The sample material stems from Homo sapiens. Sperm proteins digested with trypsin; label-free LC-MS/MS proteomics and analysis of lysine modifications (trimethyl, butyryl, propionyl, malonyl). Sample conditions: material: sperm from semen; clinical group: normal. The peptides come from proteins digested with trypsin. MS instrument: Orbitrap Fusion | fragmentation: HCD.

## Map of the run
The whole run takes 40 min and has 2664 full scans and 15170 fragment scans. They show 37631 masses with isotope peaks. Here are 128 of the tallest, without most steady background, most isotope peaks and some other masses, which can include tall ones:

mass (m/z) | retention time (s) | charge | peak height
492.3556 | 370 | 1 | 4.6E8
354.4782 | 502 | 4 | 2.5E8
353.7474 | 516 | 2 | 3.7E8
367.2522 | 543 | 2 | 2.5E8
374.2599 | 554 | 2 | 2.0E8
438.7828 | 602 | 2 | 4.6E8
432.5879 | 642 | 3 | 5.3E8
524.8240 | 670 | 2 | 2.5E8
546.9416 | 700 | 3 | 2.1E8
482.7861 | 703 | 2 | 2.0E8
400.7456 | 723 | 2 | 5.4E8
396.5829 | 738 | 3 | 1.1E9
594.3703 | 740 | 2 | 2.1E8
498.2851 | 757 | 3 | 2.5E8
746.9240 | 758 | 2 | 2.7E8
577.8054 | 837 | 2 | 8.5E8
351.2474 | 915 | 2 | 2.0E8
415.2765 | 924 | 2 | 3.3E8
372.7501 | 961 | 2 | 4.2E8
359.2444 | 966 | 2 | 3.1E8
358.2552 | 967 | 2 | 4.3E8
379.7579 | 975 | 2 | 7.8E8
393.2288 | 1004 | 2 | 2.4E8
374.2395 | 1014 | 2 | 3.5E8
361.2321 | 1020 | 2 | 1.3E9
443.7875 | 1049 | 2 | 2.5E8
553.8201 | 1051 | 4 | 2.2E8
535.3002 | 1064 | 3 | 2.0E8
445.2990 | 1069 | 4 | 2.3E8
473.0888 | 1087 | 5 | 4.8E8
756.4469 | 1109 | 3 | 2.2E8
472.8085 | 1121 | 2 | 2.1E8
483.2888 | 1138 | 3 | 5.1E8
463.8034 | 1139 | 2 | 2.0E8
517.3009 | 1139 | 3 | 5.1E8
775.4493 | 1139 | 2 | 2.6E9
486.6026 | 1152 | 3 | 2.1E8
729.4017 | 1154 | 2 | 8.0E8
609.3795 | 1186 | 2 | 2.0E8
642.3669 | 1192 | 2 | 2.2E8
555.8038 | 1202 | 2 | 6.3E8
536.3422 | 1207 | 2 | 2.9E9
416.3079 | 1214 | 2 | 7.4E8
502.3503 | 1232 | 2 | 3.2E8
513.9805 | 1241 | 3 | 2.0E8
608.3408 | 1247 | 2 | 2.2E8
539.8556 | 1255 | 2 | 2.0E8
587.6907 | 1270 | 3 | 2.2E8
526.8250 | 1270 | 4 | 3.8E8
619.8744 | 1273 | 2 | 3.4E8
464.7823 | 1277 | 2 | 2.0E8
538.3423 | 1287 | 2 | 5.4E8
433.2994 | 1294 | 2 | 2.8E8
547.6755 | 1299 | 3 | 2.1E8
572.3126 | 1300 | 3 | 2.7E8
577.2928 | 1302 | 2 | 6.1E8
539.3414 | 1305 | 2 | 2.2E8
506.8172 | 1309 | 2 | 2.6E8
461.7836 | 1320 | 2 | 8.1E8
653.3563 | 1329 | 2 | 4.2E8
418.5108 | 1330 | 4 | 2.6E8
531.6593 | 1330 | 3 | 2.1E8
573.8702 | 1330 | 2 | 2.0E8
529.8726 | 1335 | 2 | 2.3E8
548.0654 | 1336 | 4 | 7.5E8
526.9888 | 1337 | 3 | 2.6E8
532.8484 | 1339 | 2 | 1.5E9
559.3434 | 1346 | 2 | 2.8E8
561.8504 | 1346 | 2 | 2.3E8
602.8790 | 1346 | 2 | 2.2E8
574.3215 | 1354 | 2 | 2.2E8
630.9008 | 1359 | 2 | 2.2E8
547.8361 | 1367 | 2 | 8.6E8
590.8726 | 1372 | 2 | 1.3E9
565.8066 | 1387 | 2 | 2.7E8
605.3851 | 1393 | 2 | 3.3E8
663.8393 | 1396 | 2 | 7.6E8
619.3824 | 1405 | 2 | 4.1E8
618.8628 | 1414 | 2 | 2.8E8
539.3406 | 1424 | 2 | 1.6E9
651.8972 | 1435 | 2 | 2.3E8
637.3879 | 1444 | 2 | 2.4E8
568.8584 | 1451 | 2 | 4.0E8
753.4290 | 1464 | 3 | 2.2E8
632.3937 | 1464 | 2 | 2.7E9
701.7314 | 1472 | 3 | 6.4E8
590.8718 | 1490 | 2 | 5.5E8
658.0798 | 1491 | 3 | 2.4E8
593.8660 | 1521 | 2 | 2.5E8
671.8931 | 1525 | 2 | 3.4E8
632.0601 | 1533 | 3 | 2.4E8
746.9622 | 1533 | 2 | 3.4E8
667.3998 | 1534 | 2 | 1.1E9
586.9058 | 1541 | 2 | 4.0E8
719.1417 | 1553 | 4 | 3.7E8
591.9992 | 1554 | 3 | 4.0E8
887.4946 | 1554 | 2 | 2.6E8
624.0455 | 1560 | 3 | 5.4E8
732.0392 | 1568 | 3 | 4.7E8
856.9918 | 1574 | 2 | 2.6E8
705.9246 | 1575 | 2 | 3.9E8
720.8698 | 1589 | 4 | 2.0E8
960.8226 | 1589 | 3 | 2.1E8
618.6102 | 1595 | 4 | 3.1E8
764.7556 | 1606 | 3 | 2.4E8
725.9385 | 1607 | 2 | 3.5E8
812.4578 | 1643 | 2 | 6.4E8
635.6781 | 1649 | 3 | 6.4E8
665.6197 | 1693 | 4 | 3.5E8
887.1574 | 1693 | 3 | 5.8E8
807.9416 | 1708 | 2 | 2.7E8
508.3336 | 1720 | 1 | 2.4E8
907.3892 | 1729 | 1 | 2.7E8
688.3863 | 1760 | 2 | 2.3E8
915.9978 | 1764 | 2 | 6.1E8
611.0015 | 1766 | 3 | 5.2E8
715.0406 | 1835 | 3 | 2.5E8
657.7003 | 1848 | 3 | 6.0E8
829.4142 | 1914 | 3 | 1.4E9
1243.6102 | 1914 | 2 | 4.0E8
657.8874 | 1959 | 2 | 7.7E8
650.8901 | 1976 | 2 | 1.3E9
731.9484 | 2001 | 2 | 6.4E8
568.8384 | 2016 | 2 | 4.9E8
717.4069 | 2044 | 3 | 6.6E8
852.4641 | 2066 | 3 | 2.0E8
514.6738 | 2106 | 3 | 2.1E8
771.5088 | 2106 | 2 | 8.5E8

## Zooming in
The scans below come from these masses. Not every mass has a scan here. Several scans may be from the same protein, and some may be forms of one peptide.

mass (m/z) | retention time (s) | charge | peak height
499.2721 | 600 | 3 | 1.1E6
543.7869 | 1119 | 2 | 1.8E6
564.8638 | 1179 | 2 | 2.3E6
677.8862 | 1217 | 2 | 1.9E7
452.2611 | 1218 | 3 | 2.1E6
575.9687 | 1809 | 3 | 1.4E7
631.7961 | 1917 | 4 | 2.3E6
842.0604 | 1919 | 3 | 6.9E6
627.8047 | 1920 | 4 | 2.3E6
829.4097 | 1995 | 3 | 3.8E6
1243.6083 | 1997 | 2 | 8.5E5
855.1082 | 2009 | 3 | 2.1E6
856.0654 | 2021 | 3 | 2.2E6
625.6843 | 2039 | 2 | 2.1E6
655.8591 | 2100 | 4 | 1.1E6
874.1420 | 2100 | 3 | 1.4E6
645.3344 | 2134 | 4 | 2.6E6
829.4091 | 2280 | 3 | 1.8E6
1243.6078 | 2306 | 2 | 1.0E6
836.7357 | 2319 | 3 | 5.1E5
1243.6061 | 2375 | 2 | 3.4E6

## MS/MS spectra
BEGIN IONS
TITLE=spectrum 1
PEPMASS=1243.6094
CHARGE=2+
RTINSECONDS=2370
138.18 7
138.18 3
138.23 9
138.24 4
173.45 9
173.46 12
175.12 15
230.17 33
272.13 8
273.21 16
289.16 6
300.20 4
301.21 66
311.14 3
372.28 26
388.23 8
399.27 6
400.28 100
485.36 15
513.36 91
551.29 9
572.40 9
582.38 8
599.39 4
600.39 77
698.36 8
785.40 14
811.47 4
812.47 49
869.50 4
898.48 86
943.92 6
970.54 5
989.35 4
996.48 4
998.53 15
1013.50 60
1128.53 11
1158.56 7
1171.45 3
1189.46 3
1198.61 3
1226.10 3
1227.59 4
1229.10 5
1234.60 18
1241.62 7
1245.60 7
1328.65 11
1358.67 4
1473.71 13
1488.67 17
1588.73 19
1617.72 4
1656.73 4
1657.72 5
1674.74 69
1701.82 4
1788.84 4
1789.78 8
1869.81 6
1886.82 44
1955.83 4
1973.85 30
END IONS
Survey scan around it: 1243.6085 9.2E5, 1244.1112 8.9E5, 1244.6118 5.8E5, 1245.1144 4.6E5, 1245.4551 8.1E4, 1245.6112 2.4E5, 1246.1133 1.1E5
Annotation:
y(1)	175.12
y(2)	289.16
y(3)	388.23
y(4)	551.29
y(5)	698.36
y(6)	785.40
y(7)	898.48
y(8)	1013.50
y(9)	1128.53
y(10)	1241.62
y(11)	1328.65
y(12)	1488.67
y(13)	1617.72
y(14)	1674.74
y(15)	1789.78
y(16)	1886.82
y(16)++	943.92
y(17)	1973.85
b(1)	301.21
b(2)	400.28
b(3)	513.36
b(4)	600.39
b(6)	812.47
b(7)	869.50
b(8)	998.53
b(9)	1158.56
b(10)	1245.60
b(12)	1473.71
b(13)	1588.73
b(14)	1701.82
b(15)	1788.84
y(2)-NH3	272.13
y(8)-NH3	996.48
y(14)-H2O	1656.73
y(14)-NH3	1657.72
y(16)-NH3	1869.81
y(17)-H2O	1955.83
b(4)-H2O	582.38
b(10)-H2O	1227.59
a(1)	273.21
a(2)	372.28
a(3)	485.36
a(4)	572.40
a(8)	970.54
parent-H2O++	1234.60
internal FY	311.14
whole tag	230.17
Interpretation: [TMT6plex]-AVISPDGEC[Carbamidomethyl]SIDDLSFYVNR
Conf.: 0.99

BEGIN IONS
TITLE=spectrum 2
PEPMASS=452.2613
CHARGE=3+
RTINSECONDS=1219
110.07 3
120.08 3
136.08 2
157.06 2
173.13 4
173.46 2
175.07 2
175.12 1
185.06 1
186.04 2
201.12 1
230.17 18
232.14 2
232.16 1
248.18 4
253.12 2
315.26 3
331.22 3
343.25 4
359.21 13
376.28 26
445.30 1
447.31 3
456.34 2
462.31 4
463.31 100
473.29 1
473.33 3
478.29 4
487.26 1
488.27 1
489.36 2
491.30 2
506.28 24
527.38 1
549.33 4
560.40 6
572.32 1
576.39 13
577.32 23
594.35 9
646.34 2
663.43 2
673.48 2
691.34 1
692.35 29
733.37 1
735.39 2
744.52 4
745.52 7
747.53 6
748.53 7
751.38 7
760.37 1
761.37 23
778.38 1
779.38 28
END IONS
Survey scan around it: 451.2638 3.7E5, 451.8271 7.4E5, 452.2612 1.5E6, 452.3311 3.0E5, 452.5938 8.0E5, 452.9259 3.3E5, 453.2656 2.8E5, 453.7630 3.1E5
Annotation:
y(1)	376.28
y(2)	463.31
y(2)++	232.16
y(3)	576.39
y(4)	663.43
b(1)	359.21
b(2)	506.28
b(3)	577.32
b(4)	692.35
b(5)	779.38
y(2)-H2O	445.30
b(2)-H2O	488.27
b(5)-H2O	761.37
a(1)	331.22
a(2)	478.29
a(3)	549.33
a(5)	751.38
internal SI-CO	173.13
internal SI	201.12
immonium F	120.08
whole tag	230.17
Interpretation: [TMT6plex]-EFADSISK[TMT6plex]
Conf.: 0.99

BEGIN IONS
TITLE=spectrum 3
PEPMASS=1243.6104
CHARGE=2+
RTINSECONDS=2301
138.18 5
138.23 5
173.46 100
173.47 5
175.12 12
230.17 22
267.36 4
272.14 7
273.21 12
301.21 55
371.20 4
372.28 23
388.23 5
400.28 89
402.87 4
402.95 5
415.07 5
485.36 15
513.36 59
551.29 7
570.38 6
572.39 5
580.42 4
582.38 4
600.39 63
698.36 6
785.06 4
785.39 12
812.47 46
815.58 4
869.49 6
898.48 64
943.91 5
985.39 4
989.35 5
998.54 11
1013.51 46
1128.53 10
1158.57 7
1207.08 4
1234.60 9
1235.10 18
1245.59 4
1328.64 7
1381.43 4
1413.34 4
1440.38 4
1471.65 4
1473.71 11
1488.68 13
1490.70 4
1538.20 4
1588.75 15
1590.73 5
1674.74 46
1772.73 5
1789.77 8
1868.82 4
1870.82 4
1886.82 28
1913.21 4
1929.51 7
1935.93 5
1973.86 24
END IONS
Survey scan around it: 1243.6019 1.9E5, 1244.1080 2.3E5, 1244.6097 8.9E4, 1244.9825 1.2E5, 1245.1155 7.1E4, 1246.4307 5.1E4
Same precursor as scan 1. Shared peaks include scan 1's y(9), y(11), y(12), y(14), y(15), y(16), y(16)++ and y(17).
Annotation:
y(1)	175.12
y(3)	388.23
y(4)	551.29
y(5)	698.36
y(6)	785.39
y(7)	898.48
y(8)	1013.51
y(9)	1128.53
y(11)	1328.64
y(12)	1488.68
y(14)	1674.74
y(15)	1789.77
y(16)	1886.82
y(16)++	943.91
y(17)	1973.86
b(1)	301.21
b(2)	400.28
b(3)	513.36
b(4)	600.39
b(6)	812.47
b(7)	869.49
b(8)	998.54
b(9)	1158.57
b(10)	1245.59
b(12)	1473.71
b(13)	1588.75
b(16)	1935.93
y(2)-NH3	272.14
y(3)-NH3	371.20
y(12)-NH3	1471.65
y(15)-NH3	1772.73
y(16)-H2O	1868.82
b(4)-H2O	582.38
a(1)	273.21
a(2)	372.28
a(3)	485.36
a(4)	572.39
parent-H2O++	1234.60
parent-NH3++	1235.10
whole tag	230.17
Interpretation: [TMT6plex]-AVISPDGEC[Carbamidomethyl]SIDDLSFYVNR
Conf.: 0.99

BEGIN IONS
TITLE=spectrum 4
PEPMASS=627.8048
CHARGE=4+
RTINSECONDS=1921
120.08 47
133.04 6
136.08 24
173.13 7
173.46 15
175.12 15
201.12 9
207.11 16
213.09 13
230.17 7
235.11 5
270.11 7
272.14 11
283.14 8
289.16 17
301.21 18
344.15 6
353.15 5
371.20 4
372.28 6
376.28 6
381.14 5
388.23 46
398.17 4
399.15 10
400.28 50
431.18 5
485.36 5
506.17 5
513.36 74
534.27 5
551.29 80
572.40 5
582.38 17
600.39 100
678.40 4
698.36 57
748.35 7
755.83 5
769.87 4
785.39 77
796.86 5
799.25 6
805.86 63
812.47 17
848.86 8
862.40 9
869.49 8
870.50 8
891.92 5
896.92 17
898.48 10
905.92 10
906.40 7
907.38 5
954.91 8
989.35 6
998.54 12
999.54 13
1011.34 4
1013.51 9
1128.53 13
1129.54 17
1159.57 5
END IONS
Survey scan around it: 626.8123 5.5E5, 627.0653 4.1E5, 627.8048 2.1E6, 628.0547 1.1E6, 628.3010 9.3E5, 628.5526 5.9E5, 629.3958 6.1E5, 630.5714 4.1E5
Against scan 3, the neutral mass is about 21.98 Da heavier. Recurring here: that scan's b(8), y(1), y(3), y(4), y(5), y(6), y(7) and y(8). Moved by the same mass, divided by the ion's charge: that scan's y(16)++ to 954.91.
Annotation:
y(1)	175.12
y(2)	289.16
y(3)	388.23
y(4)	551.29
y(5)	698.36
y(6)	785.39
y(7)	898.48
y(8)	1013.51
y(12)++	755.83
y(14)++	848.86
y(16)++	954.91
b(1)	301.21
b(2)	400.28
b(3)	513.36
b(4)	600.39
b(6)	812.47
b(7)	869.49
b(8)	998.54
y(2)-NH3	272.14
y(3)-NH3	371.20
y(4)-NH3	534.27
b(4)-H2O	582.38
a(2)	372.28
a(3)	485.36
a(4)	572.40
internal IS-CO	173.13
internal IS	201.12
internal SF-CO	207.11
internal PD	213.09
internal SF	235.11
internal PDG	270.11
internal SFY	398.17
internal PDGE	399.15
immonium F	120.08
immonium C(cam)	133.04
immonium Y	136.08
whole tag	230.17
b(7) isotope	870.50
b(8) isotope	999.54
Interpretation: [TMT6plex]-AVISPDGEC[Carbamidomethyl]SIDDLSFYVNR with a sodium ion in place of a proton (+21.982 Da); the site is not settled
Conf.: 0.90

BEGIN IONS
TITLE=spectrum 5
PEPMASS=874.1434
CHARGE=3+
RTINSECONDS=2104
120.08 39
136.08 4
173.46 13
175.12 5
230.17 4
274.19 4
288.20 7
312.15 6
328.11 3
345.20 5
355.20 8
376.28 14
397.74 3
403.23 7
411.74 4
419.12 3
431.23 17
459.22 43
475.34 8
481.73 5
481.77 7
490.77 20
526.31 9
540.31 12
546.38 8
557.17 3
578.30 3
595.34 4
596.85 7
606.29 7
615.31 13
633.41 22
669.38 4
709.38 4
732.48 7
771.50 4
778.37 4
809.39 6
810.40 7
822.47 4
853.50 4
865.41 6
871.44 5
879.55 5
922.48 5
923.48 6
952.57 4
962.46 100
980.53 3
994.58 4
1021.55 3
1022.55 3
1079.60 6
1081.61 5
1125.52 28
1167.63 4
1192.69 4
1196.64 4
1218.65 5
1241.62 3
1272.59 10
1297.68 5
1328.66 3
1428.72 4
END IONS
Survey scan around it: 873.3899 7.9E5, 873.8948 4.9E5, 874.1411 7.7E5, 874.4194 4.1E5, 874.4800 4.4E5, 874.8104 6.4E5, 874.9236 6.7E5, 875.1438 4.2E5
Annotation:
y(1)	376.28
y(2)	475.34
y(3)	546.38
y(4)	633.41
y(5)	732.48
y(6)	879.55
y(7)	994.58
y(8)	1081.61
y(9)	1196.64
y(10)	1297.68
y(11)	1428.72
b(1)	345.20
b(3)	595.34
b(4)	709.38
b(4)++	355.20
b(5)	822.47
b(5)++	411.74
b(7)	980.53
b(7)++	490.77
b(8)	1079.60
b(8)++	540.31
b(9)	1192.69
b(9)++	596.85
b(14)++	871.44
b(7)-H2O++	481.77
immonium F	120.08
whole tag	230.17
Interpretation: [TMT6plex]-N[Deamidated]LHNITGVLMTDSDFVSAVK[TMT6plex]
Conf.: 0.99

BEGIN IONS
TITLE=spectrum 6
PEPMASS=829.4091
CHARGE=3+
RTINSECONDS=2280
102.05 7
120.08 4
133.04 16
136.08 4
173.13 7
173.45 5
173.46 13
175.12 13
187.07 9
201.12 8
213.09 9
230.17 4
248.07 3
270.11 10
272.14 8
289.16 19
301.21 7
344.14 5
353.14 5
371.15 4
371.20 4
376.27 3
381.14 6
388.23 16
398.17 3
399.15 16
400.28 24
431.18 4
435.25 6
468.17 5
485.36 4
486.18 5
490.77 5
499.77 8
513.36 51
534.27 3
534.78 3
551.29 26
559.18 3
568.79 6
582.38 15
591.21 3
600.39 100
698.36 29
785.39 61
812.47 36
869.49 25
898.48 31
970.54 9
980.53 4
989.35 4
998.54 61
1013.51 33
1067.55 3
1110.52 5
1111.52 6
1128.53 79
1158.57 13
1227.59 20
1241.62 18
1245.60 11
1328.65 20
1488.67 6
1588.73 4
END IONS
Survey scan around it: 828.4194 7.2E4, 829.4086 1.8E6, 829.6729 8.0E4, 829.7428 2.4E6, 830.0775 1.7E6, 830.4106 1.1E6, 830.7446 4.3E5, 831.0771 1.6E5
The same neutral mass as scan 3, in a different charge state and at about the same time. The peaks in common include scan 3's y(4), y(5), y(6), y(7), y(8), y(9), y(11) and y(12).
Annotation:
y(1)	175.12
y(2)	289.16
y(3)	388.23
y(4)	551.29
y(5)	698.36
y(6)	785.39
y(7)	898.48
y(8)	1013.51
y(9)	1128.53
y(10)	1241.62
y(11)	1328.65
y(12)	1488.67
b(1)	301.21
b(2)	400.28
b(3)	513.36
b(4)	600.39
b(6)	812.47
b(7)	869.49
b(8)	998.54
b(9)	1158.57
b(10)	1245.60
b(13)	1588.73
y(2)-NH3	272.14
y(3)-NH3	371.20
y(9)-H2O	1110.52
y(9)-NH3	1111.52
b(4)-H2O	582.38
b(8)-H2O	980.53
b(10)-H2O	1227.59
a(3)	485.36
a(8)	970.54
internal IS-CO	173.13
internal GE	187.07
internal IS	201.12
internal PD	213.09
internal C[Carbamidomethyl]S	248.07
internal PDG	270.11
internal IDD	344.14
internal SFY	398.17
internal PDGE	399.15
internal SIDD	431.18
internal PDGEC[Carbamidomethyl]	559.18
immonium E	102.05
immonium F	120.08
immonium C(cam)	133.04
immonium Y	136.08
whole tag	230.17
Interpretation: [TMT6plex]-AVISPDGEC[Carbamidomethyl]SIDDLSFYVNR
Conf.: 0.99

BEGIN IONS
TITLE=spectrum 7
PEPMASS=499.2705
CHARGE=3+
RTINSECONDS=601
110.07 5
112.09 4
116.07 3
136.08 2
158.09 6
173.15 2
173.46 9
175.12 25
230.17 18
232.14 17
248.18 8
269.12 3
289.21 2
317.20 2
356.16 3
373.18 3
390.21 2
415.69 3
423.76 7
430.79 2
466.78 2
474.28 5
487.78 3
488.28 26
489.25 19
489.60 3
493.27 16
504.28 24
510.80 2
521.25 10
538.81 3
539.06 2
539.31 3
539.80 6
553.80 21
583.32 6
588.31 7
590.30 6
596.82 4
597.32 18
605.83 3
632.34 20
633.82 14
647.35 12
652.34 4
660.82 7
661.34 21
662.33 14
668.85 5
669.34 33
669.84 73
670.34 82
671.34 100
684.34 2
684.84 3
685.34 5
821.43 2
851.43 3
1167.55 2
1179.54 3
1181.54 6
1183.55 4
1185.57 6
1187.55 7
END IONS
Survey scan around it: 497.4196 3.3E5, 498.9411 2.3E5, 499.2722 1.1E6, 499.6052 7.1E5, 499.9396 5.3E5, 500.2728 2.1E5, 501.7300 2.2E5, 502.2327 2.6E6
Annotation:
y(1)	175.12
y(3)	390.21
y(4)	521.25
y(6)++	504.28
y(8)++	590.30
b(1)	317.20
b(3)	489.25
b(4)++	423.76
b(5)++	488.28
b(6)++	553.80
b(7)++	597.32
b(8)++	661.34
y(1)-NH3	158.09
y(3)-NH3	373.18
b(7)-H2O++	588.31
b(8)-H2O++	652.34
a(1)	289.21
parent-H2O+++	493.27
immonium R-NH3	112.09
whole tag	230.17
Interpretation: [TMT6plex]-SGDK[TMT6plex]Q[Deamidated]MSQR
Conf.: 0.99

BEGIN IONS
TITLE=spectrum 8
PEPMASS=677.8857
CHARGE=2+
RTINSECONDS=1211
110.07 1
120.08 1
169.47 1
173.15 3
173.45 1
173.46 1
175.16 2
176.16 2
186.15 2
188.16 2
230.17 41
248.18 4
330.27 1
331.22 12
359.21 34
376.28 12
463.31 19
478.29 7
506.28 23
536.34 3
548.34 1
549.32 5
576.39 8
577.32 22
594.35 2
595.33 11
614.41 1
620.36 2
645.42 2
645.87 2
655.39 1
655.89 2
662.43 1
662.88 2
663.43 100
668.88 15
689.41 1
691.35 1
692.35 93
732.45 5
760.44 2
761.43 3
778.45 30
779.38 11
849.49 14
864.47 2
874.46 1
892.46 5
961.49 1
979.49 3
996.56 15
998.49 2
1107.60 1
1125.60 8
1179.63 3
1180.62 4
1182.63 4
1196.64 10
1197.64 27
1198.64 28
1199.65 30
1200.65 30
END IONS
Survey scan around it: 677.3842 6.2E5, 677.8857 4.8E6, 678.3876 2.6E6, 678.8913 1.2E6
Same neutral mass as scan 2, in a different charge state and at about the same time. Recurring here: scan 2's b(2), b(3), b(4), b(5), y(1), y(2), y(3) and y(4).
Annotation:
y(1)	376.28
y(2)	463.31
y(3)	576.39
y(4)	663.43
y(5)	778.45
y(6)	849.49
y(7)	996.56
b(1)	359.21
b(2)	506.28
b(3)	577.32
b(4)	692.35
b(5)	779.38
b(6)	892.46
b(7)	979.49
y(4)-H2O	645.42
y(5)-H2O	760.44
y(5)-NH3	761.43
b(6)-H2O	874.46
b(7)-H2O	961.49
a(1)	331.22
a(2)	478.29
a(3)	549.32
a(6)	864.47
parent-H2O++	668.88
immonium F	120.08
whole tag	230.17
Interpretation: [TMT6plex]-EFADSISK[TMT6plex]
Conf.: 0.99

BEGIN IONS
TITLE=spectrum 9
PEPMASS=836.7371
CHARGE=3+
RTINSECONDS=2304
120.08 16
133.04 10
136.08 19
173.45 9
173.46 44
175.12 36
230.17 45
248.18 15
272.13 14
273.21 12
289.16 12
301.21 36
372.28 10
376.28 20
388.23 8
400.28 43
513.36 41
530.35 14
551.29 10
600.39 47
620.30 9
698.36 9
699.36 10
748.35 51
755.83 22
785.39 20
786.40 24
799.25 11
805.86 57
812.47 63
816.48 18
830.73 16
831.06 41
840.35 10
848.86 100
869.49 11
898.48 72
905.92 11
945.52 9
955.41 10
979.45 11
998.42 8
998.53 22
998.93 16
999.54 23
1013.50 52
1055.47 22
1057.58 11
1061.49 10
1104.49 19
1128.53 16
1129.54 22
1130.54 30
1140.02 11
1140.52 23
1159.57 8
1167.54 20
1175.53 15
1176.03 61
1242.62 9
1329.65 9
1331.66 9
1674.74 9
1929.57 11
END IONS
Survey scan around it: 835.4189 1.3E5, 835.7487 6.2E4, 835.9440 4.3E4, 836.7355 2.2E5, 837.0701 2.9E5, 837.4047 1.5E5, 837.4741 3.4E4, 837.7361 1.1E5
Annotation: none made
Interpretation: none found

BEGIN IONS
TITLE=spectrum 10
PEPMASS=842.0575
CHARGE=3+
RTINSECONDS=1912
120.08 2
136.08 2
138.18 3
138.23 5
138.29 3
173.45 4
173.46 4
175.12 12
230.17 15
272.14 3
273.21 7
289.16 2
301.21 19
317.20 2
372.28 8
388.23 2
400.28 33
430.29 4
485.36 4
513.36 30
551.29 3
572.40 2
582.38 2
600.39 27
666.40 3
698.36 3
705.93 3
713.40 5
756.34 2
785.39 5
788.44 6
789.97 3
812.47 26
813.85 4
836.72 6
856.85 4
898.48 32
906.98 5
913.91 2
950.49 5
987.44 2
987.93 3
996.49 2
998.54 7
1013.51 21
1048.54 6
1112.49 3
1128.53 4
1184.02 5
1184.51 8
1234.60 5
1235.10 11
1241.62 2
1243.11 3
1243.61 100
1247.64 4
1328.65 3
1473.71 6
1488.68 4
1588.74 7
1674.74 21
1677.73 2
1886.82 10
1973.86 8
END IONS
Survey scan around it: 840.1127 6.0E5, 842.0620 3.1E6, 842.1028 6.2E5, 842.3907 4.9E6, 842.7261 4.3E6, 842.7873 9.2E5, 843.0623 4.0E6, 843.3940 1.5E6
Compared with scan 3, the neutral mass is about 37.94 Da heavier. Recurring here: scan 3's y(4), y(5), y(6), y(7), y(8), y(9), y(11) and y(12). Shifted by that mass: scan 3's b(16) to 1973.86.
Annotation:
y(1)	175.12
y(2)	289.16
y(3)	388.23
y(4)	551.29
y(5)	698.36
y(6)	785.39
y(7)	898.48
y(8)	1013.51
y(9)	1128.53
y(10)	1241.62
y(11)	1328.65
y(12)	1488.68
y(14)++	856.85
y(19)++	1112.49
b(1)	301.21
b(2)	400.28
b(3)	513.36
b(4)	600.39
b(6)	812.47
b(16)	1973.86
y(2)-NH3	272.14
b(4)-H2O	582.38
a(1)	273.21
a(2)	372.28
a(3)	485.36
a(4)	572.40
immonium F	120.08
immonium Y	136.08
whole tag	230.17
Interpretation: [TMT6plex]-AVISPDGEC[Carbamidomethyl]SIDDLSFYVNR, carrying a calcium ion in place of two protons (+37.947 Da) at an undetermined site
Conf.: 0.90

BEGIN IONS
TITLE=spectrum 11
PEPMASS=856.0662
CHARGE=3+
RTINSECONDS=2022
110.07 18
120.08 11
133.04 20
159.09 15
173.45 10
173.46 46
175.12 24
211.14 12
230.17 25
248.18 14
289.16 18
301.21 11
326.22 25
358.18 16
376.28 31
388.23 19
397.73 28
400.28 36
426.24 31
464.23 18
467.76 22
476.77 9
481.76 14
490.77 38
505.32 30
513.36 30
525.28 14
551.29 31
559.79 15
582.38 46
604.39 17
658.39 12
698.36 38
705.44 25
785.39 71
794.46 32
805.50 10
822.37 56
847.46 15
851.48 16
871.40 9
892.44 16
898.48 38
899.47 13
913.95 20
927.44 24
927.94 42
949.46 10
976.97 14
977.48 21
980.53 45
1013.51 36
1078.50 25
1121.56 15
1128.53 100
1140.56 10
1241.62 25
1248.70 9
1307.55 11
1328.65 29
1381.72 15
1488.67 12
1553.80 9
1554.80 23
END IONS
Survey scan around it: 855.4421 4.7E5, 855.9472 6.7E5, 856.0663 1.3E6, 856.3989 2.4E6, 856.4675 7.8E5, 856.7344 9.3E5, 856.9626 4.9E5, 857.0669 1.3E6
Against scan 3, this peptide measures about 79.97 Da heavier. Recurring here: that scan's y(4), y(5), y(6), y(7), y(8), y(9), y(11) and y(12). Shifted by that mass: that scan's b(6) to 892.44, b(7) to 949.46, b(8) to 1078.50.
Annotation:
y(1)	175.12
y(2)	289.16
y(3)	388.23
y(4)	551.29
y(5)	698.36
y(6)	785.39
y(7)	898.48
y(8)	1013.51
y(9)	1128.53
y(10)	1241.62
y(11)	1328.65
y(12)	1488.67
b(1)	301.21
b(2)	400.28
b(3)	513.36
b(6)	892.44
b(7)	949.46
b(8)	1078.50
b(4)-H3PO4	582.38
b(6)-H3PO4	794.46
b(7)-H3PO4	851.48
b(8)-H3PO4	980.53
b(9)-H3PO4	1140.56
b(10)-H2O	1307.55
immonium F	120.08
immonium C(cam)	133.04
whole tag	230.17
Interpretation: [TMT6plex]-AVIS[Phospho]PDGEC[Carbamidomethyl]SIDDLSFYVNR
Conf.: 0.99

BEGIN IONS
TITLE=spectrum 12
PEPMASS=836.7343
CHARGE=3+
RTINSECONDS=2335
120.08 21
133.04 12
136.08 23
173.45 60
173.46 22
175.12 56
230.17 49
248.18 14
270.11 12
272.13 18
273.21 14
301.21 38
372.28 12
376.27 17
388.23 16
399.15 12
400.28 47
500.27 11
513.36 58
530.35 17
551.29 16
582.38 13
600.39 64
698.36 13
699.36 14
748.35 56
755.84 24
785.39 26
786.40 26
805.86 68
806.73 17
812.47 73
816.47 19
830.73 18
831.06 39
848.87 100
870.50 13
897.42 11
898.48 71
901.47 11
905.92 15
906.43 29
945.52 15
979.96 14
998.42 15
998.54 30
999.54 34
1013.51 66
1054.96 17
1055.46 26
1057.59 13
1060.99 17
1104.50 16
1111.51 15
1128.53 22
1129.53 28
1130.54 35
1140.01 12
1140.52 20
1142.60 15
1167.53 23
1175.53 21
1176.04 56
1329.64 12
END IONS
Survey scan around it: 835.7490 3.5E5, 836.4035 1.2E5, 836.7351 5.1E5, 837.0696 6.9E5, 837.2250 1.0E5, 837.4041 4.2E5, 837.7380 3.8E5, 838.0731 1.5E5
Same neutral mass as scan 4, in a different charge state, but 7 min later. Shared peaks include scan 4's y(3), y(4), y(5), y(6), y(7), y(8), y(12)++ and y(14)++.
Annotation:
y(1)	175.12
y(3)	388.23
y(4)	551.29
y(5)	698.36
y(6)	785.39
y(7)	898.48
y(8)	1013.51
y(12)++	755.84
y(14)++	848.87
y(17)++	998.42
y(18)++	1054.96
y(19)++	1104.50
b(1)	301.21
b(2)	400.28
b(3)	513.36
b(4)	600.39
b(6)	812.47
b(8)	998.54
y(2)-NH3	272.13
b(4)-H2O	582.38
a(1)	273.21
a(2)	372.28
parent-H2O+++	830.73
parent-NH3+++	831.06
internal PDG	270.11
internal PDGE	399.15
immonium F	120.08
immonium C(cam)	133.04
immonium Y	136.08
whole tag	230.17
y(6) isotope	786.40
b(8) isotope	999.54
y(18)++ isotope	1055.46
Interpretation: [TMT6plex]-AVISPDGEC[Carbamidomethyl]SIDDLSFYVNR, carrying a sodium ion in place of a proton (+21.982 Da) at an undetermined site
Conf.: 0.90

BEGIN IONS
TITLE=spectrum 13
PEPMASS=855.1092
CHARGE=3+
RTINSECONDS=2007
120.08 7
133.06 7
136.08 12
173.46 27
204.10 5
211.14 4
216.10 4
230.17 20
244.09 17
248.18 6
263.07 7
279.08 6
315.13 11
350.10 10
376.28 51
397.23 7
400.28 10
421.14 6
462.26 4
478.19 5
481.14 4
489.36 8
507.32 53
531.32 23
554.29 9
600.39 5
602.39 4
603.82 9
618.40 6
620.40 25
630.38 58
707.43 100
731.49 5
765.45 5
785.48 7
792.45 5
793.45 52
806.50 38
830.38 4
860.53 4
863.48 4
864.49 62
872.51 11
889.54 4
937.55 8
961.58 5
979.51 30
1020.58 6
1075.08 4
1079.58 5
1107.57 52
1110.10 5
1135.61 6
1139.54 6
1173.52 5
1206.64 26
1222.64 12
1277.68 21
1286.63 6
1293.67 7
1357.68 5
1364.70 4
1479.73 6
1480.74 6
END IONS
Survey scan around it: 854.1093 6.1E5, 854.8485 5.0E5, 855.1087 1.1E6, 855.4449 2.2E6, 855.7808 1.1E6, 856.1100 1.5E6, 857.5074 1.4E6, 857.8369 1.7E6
Annotation:
y(1)	376.28
y(2)	507.32
y(3)	620.40
y(4)	707.43
y(5)	806.50
y(9)	1286.63
y(10)	1357.68
b(2)	400.28
b(3)	531.32
b(4)	630.38
b(5)	793.45
b(6)	864.49
b(7)	979.51
b(8)	1107.57
b(9)	1206.64
b(10)	1277.68
b(11)	1364.70
b(12)	1479.73
y(3)-H2O	602.39
y(7)-CH4SO	1020.58
y(8)-CH4SO	1135.61
y(9)-CH4SO	1222.64
y(10)-CH4SO	1293.67
a(5)	765.45
a(8)	1079.58
internal N[Deamidated]Q-CO	216.10
internal N[Deamidated]Q	244.09
internal DM[Oxidation]	263.07
internal M[Oxidation]M	279.08
internal AN[Deamidated]Q	315.13
internal SDM[Oxidation]	350.10
internal ASDM[Oxidation]	421.14
internal YAN[Deamidated]Q	478.19
internal SDM[Oxidation]M	481.14
immonium Y	136.08
whole tag	230.17
b(12) isotope	1480.74
Interpretation: [TMT6plex]-GLMVYAN[Deamidated]QVASDM[Oxidation]MVSLMK[TMT6plex]
Conf.: 0.85
Alternative assignments: [TMT6plex]-GLMVYAN[Deamidated]QVASDMM[Oxidation]VSLMK[TMT6plex], 0.10
Localization is not certain.

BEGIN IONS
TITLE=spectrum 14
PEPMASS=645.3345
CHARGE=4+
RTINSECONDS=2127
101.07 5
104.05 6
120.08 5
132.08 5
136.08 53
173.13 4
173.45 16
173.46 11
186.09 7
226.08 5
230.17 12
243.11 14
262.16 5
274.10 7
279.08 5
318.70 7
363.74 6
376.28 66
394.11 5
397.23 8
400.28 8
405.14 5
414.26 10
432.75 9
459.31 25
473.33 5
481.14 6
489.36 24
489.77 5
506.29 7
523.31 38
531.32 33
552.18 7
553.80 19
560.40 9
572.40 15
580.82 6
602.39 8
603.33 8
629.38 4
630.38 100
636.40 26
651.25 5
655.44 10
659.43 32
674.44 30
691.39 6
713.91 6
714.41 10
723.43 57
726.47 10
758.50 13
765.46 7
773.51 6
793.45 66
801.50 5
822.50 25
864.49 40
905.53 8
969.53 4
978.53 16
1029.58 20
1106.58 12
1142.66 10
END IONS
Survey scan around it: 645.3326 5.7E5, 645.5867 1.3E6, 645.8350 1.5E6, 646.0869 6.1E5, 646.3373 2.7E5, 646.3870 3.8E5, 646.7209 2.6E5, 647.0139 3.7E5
Against scan 13, the neutral mass is about 15.00 Da heavier. The peaks in common include scan 13's b(2), b(3), b(4), b(5), b(6) and y(1).
Annotation:
y(1)	376.28
y(2)	523.31
y(2)++	262.16
y(3)	636.40
y(3)++	318.70
y(4)	723.43
y(5)	822.50
y(6)	969.53
b(2)	400.28
b(3)	531.32
b(4)	630.38
b(5)	793.45
b(6)	864.49
b(7)	978.53
b(8)	1106.58
y(2)-CH4SO	459.31
y(2)-NH3	506.29
y(3)-CH4SO	572.40
y(4)-CH4SO	659.43
y(5)-CH4SO	758.50
y(6)-CH4SO	905.53
a(4)	602.39
a(5)	765.46
internal AN	186.09
internal NQ	243.11
internal ASD	274.10
internal MM[Oxidation]	279.08
internal DMM[Oxidation]	394.11
internal ASDM	405.14
internal SDMM[Oxidation]	481.14
immonium Q	101.07
immonium M	104.05
immonium Y	136.08
whole tag	230.17
Interpretation: [TMT6plex]-GLMVYANQVASDMM[Oxidation]VSLM[Oxidation]K[TMT6plex]
Conf.: 0.80
Alternative assignments: [TMT6plex]-GLMVYANQVASDM[Oxidation]MVSLM[Oxidation]K[TMT6plex], 0.15
Localization is not certain.

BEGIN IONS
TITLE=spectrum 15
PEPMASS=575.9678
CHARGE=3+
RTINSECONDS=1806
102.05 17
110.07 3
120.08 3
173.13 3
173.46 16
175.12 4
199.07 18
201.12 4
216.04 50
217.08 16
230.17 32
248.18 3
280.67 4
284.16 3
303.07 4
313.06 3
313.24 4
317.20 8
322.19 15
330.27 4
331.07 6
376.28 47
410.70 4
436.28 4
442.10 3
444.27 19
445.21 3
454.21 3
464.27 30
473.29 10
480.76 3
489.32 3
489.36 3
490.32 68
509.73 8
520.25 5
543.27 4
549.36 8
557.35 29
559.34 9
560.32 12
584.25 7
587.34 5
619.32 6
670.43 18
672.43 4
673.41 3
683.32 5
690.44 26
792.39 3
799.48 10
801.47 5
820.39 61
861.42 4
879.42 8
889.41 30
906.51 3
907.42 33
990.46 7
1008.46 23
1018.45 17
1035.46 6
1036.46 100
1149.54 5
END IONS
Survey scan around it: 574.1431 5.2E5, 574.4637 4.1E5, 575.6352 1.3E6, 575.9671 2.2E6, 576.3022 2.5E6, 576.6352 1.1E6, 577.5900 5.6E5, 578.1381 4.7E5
Annotation:
y(1)	376.28
y(2)	490.32
y(4)	690.44
y(6)	906.51
b(1)	317.20
b(2)	464.27
b(4)	820.39
b(5)	907.42
b(6)	1036.46
b(7)	1149.54
y(2)-NH3	473.29
y(3)-NH3	560.32
y(3)-NH3++	280.67
y(4)-H2O	672.43
y(4)-NH3	673.41
y(5)-H2O	801.47
b(3)-H2O	559.34
b(5)-H2O	889.41
b(6)-H2O	1018.45
a(2)	436.28
a(3)	549.36
a(4)	792.39
a(5)	879.42
a(6)	1008.46
internal LS-CO	173.13
internal SE-H2O	199.07
internal LS	201.12
internal SE	217.08
internal Y[Phospho]S-CO	303.07
internal Y[Phospho]S-H2O	313.06
internal Y[Phospho]S	331.07
immonium E	102.05
immonium F	120.08
immonium Y(ph)	216.04
whole tag	230.17
Interpretation: [TMT6plex]-SFLY[Phospho]SELSNK[TMT6plex]
Conf.: 0.99

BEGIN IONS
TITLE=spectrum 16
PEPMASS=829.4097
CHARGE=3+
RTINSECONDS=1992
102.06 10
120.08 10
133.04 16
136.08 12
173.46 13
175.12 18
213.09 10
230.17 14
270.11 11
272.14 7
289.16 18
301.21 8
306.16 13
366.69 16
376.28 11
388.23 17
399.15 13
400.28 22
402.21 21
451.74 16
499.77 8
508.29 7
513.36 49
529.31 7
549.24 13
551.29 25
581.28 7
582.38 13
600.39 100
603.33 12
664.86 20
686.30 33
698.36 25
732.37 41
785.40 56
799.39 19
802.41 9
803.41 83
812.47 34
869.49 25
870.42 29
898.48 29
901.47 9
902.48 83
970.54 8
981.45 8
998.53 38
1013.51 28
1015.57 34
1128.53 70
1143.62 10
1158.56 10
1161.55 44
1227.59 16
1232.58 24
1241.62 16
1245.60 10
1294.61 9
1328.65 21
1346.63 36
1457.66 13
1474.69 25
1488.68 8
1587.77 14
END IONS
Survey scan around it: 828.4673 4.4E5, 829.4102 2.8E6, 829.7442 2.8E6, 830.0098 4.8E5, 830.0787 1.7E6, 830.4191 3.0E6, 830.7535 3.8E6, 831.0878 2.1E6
Same neutral mass as scan 3, at another charge, but 5 min earlier. Shared peaks include that scan's y(4), y(5), y(6), y(7), y(8), y(9), y(11) and y(12).
Annotation:
y(1)	175.12
y(2)	289.16
y(3)	388.23
y(4)	551.29
y(5)	698.36
y(6)	785.40
y(7)	898.48
y(8)	1013.51
y(9)	1128.53
y(10)	1241.62
y(11)	1328.65
y(12)	1488.68
b(1)	301.21
b(2)	400.28
b(3)	513.36
b(4)	600.39
b(6)	812.47
b(7)	869.49
b(8)	998.53
b(9)	1158.56
b(10)	1245.60
y(2)-NH3	272.14
b(4)-H2O	582.38
b(10)-H2O	1227.59
a(8)	970.54
internal PD	213.09
internal PDG	270.11
internal PDGE	399.15
immonium E	102.06
immonium F	120.08
immonium C(cam)	133.04
immonium Y	136.08
whole tag	230.17
Interpretation: [TMT6plex]-AVISPDGEC[Carbamidomethyl]SIDDLSFYVNR
Conf.: 0.99

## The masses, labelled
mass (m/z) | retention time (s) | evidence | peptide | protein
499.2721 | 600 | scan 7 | [TMT6plex]-SGDK[TMT6plex]Q[Deamidated]MSQR | AKAP4
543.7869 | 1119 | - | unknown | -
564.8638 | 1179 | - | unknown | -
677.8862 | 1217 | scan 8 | [TMT6plex]-EFADSISK[TMT6plex] | AKAP4
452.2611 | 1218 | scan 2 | [TMT6plex]-EFADSISK[TMT6plex] | AKAP4
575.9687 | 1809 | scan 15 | [TMT6plex]-SFLY[Phospho]SELSNK[TMT6plex] | AKAP4
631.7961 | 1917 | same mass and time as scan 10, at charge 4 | [TMT6plex]-AVISPDGEC[Carbamidomethyl]SIDDLSFYVNR, carrying a calcium ion in place of two protons (+37.947 Da) at an undetermined site | AKAP4
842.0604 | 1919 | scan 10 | [TMT6plex]-AVISPDGEC[Carbamidomethyl]SIDDLSFYVNR with a calcium ion in place of two protons (+37.947 Da); the site is not settled | AKAP4
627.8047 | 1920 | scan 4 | [TMT6plex]-AVISPDGEC[Carbamidomethyl]SIDDLSFYVNR plus a sodium ion in place of a proton (+21.982 Da), site not determined | AKAP4
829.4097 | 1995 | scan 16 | [TMT6plex]-AVISPDGEC[Carbamidomethyl]SIDDLSFYVNR | AKAP4
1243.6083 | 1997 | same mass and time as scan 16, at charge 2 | [TMT6plex]-AVISPDGEC[Carbamidomethyl]SIDDLSFYVNR | AKAP4
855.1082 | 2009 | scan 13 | [TMT6plex]-GLMVYAN[Deamidated]QVASDM[Oxidation]MVSLMK[TMT6plex] (site uncertain) | AKAP4
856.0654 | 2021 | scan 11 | [TMT6plex]-AVIS[Phospho]PDGEC[Carbamidomethyl]SIDDLSFYVNR | AKAP4
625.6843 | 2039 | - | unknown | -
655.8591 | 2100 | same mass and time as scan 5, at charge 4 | [TMT6plex]-N[Deamidated]LHNITGVLMTDSDFVSAVK[TMT6plex] | AKAP4
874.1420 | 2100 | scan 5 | [TMT6plex]-N[Deamidated]LHNITGVLMTDSDFVSAVK[TMT6plex] | AKAP4
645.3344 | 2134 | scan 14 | [TMT6plex]-GLMVYANQVASDMM[Oxidation]VSLM[Oxidation]K[TMT6plex] (site uncertain) | AKAP4
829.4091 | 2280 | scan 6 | [TMT6plex]-AVISPDGEC[Carbamidomethyl]SIDDLSFYVNR | AKAP4
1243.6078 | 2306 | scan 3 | [TMT6plex]-AVISPDGEC[Carbamidomethyl]SIDDLSFYVNR | AKAP4
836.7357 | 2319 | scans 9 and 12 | [TMT6plex]-AVISPDGEC[Carbamidomethyl]SIDDLSFYVNR and a sodium ion in place of a proton (+21.982 Da), position not fixed by the fragments | AKAP4
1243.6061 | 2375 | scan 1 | [TMT6plex]-AVISPDGEC[Carbamidomethyl]SIDDLSFYVNR | AKAP4

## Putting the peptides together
- Scans 1, 2, 3, 4, 5, 6, 7, 8, 10, 11, 12, 13, 14, 15 and 16: 6 peptides of A-kinase anchor protein 4 (AKAP4, Q5JQC9). These scans cover residues 204-223, 300-309, 312-320, 324-350 and 389-408 of its 854 residues.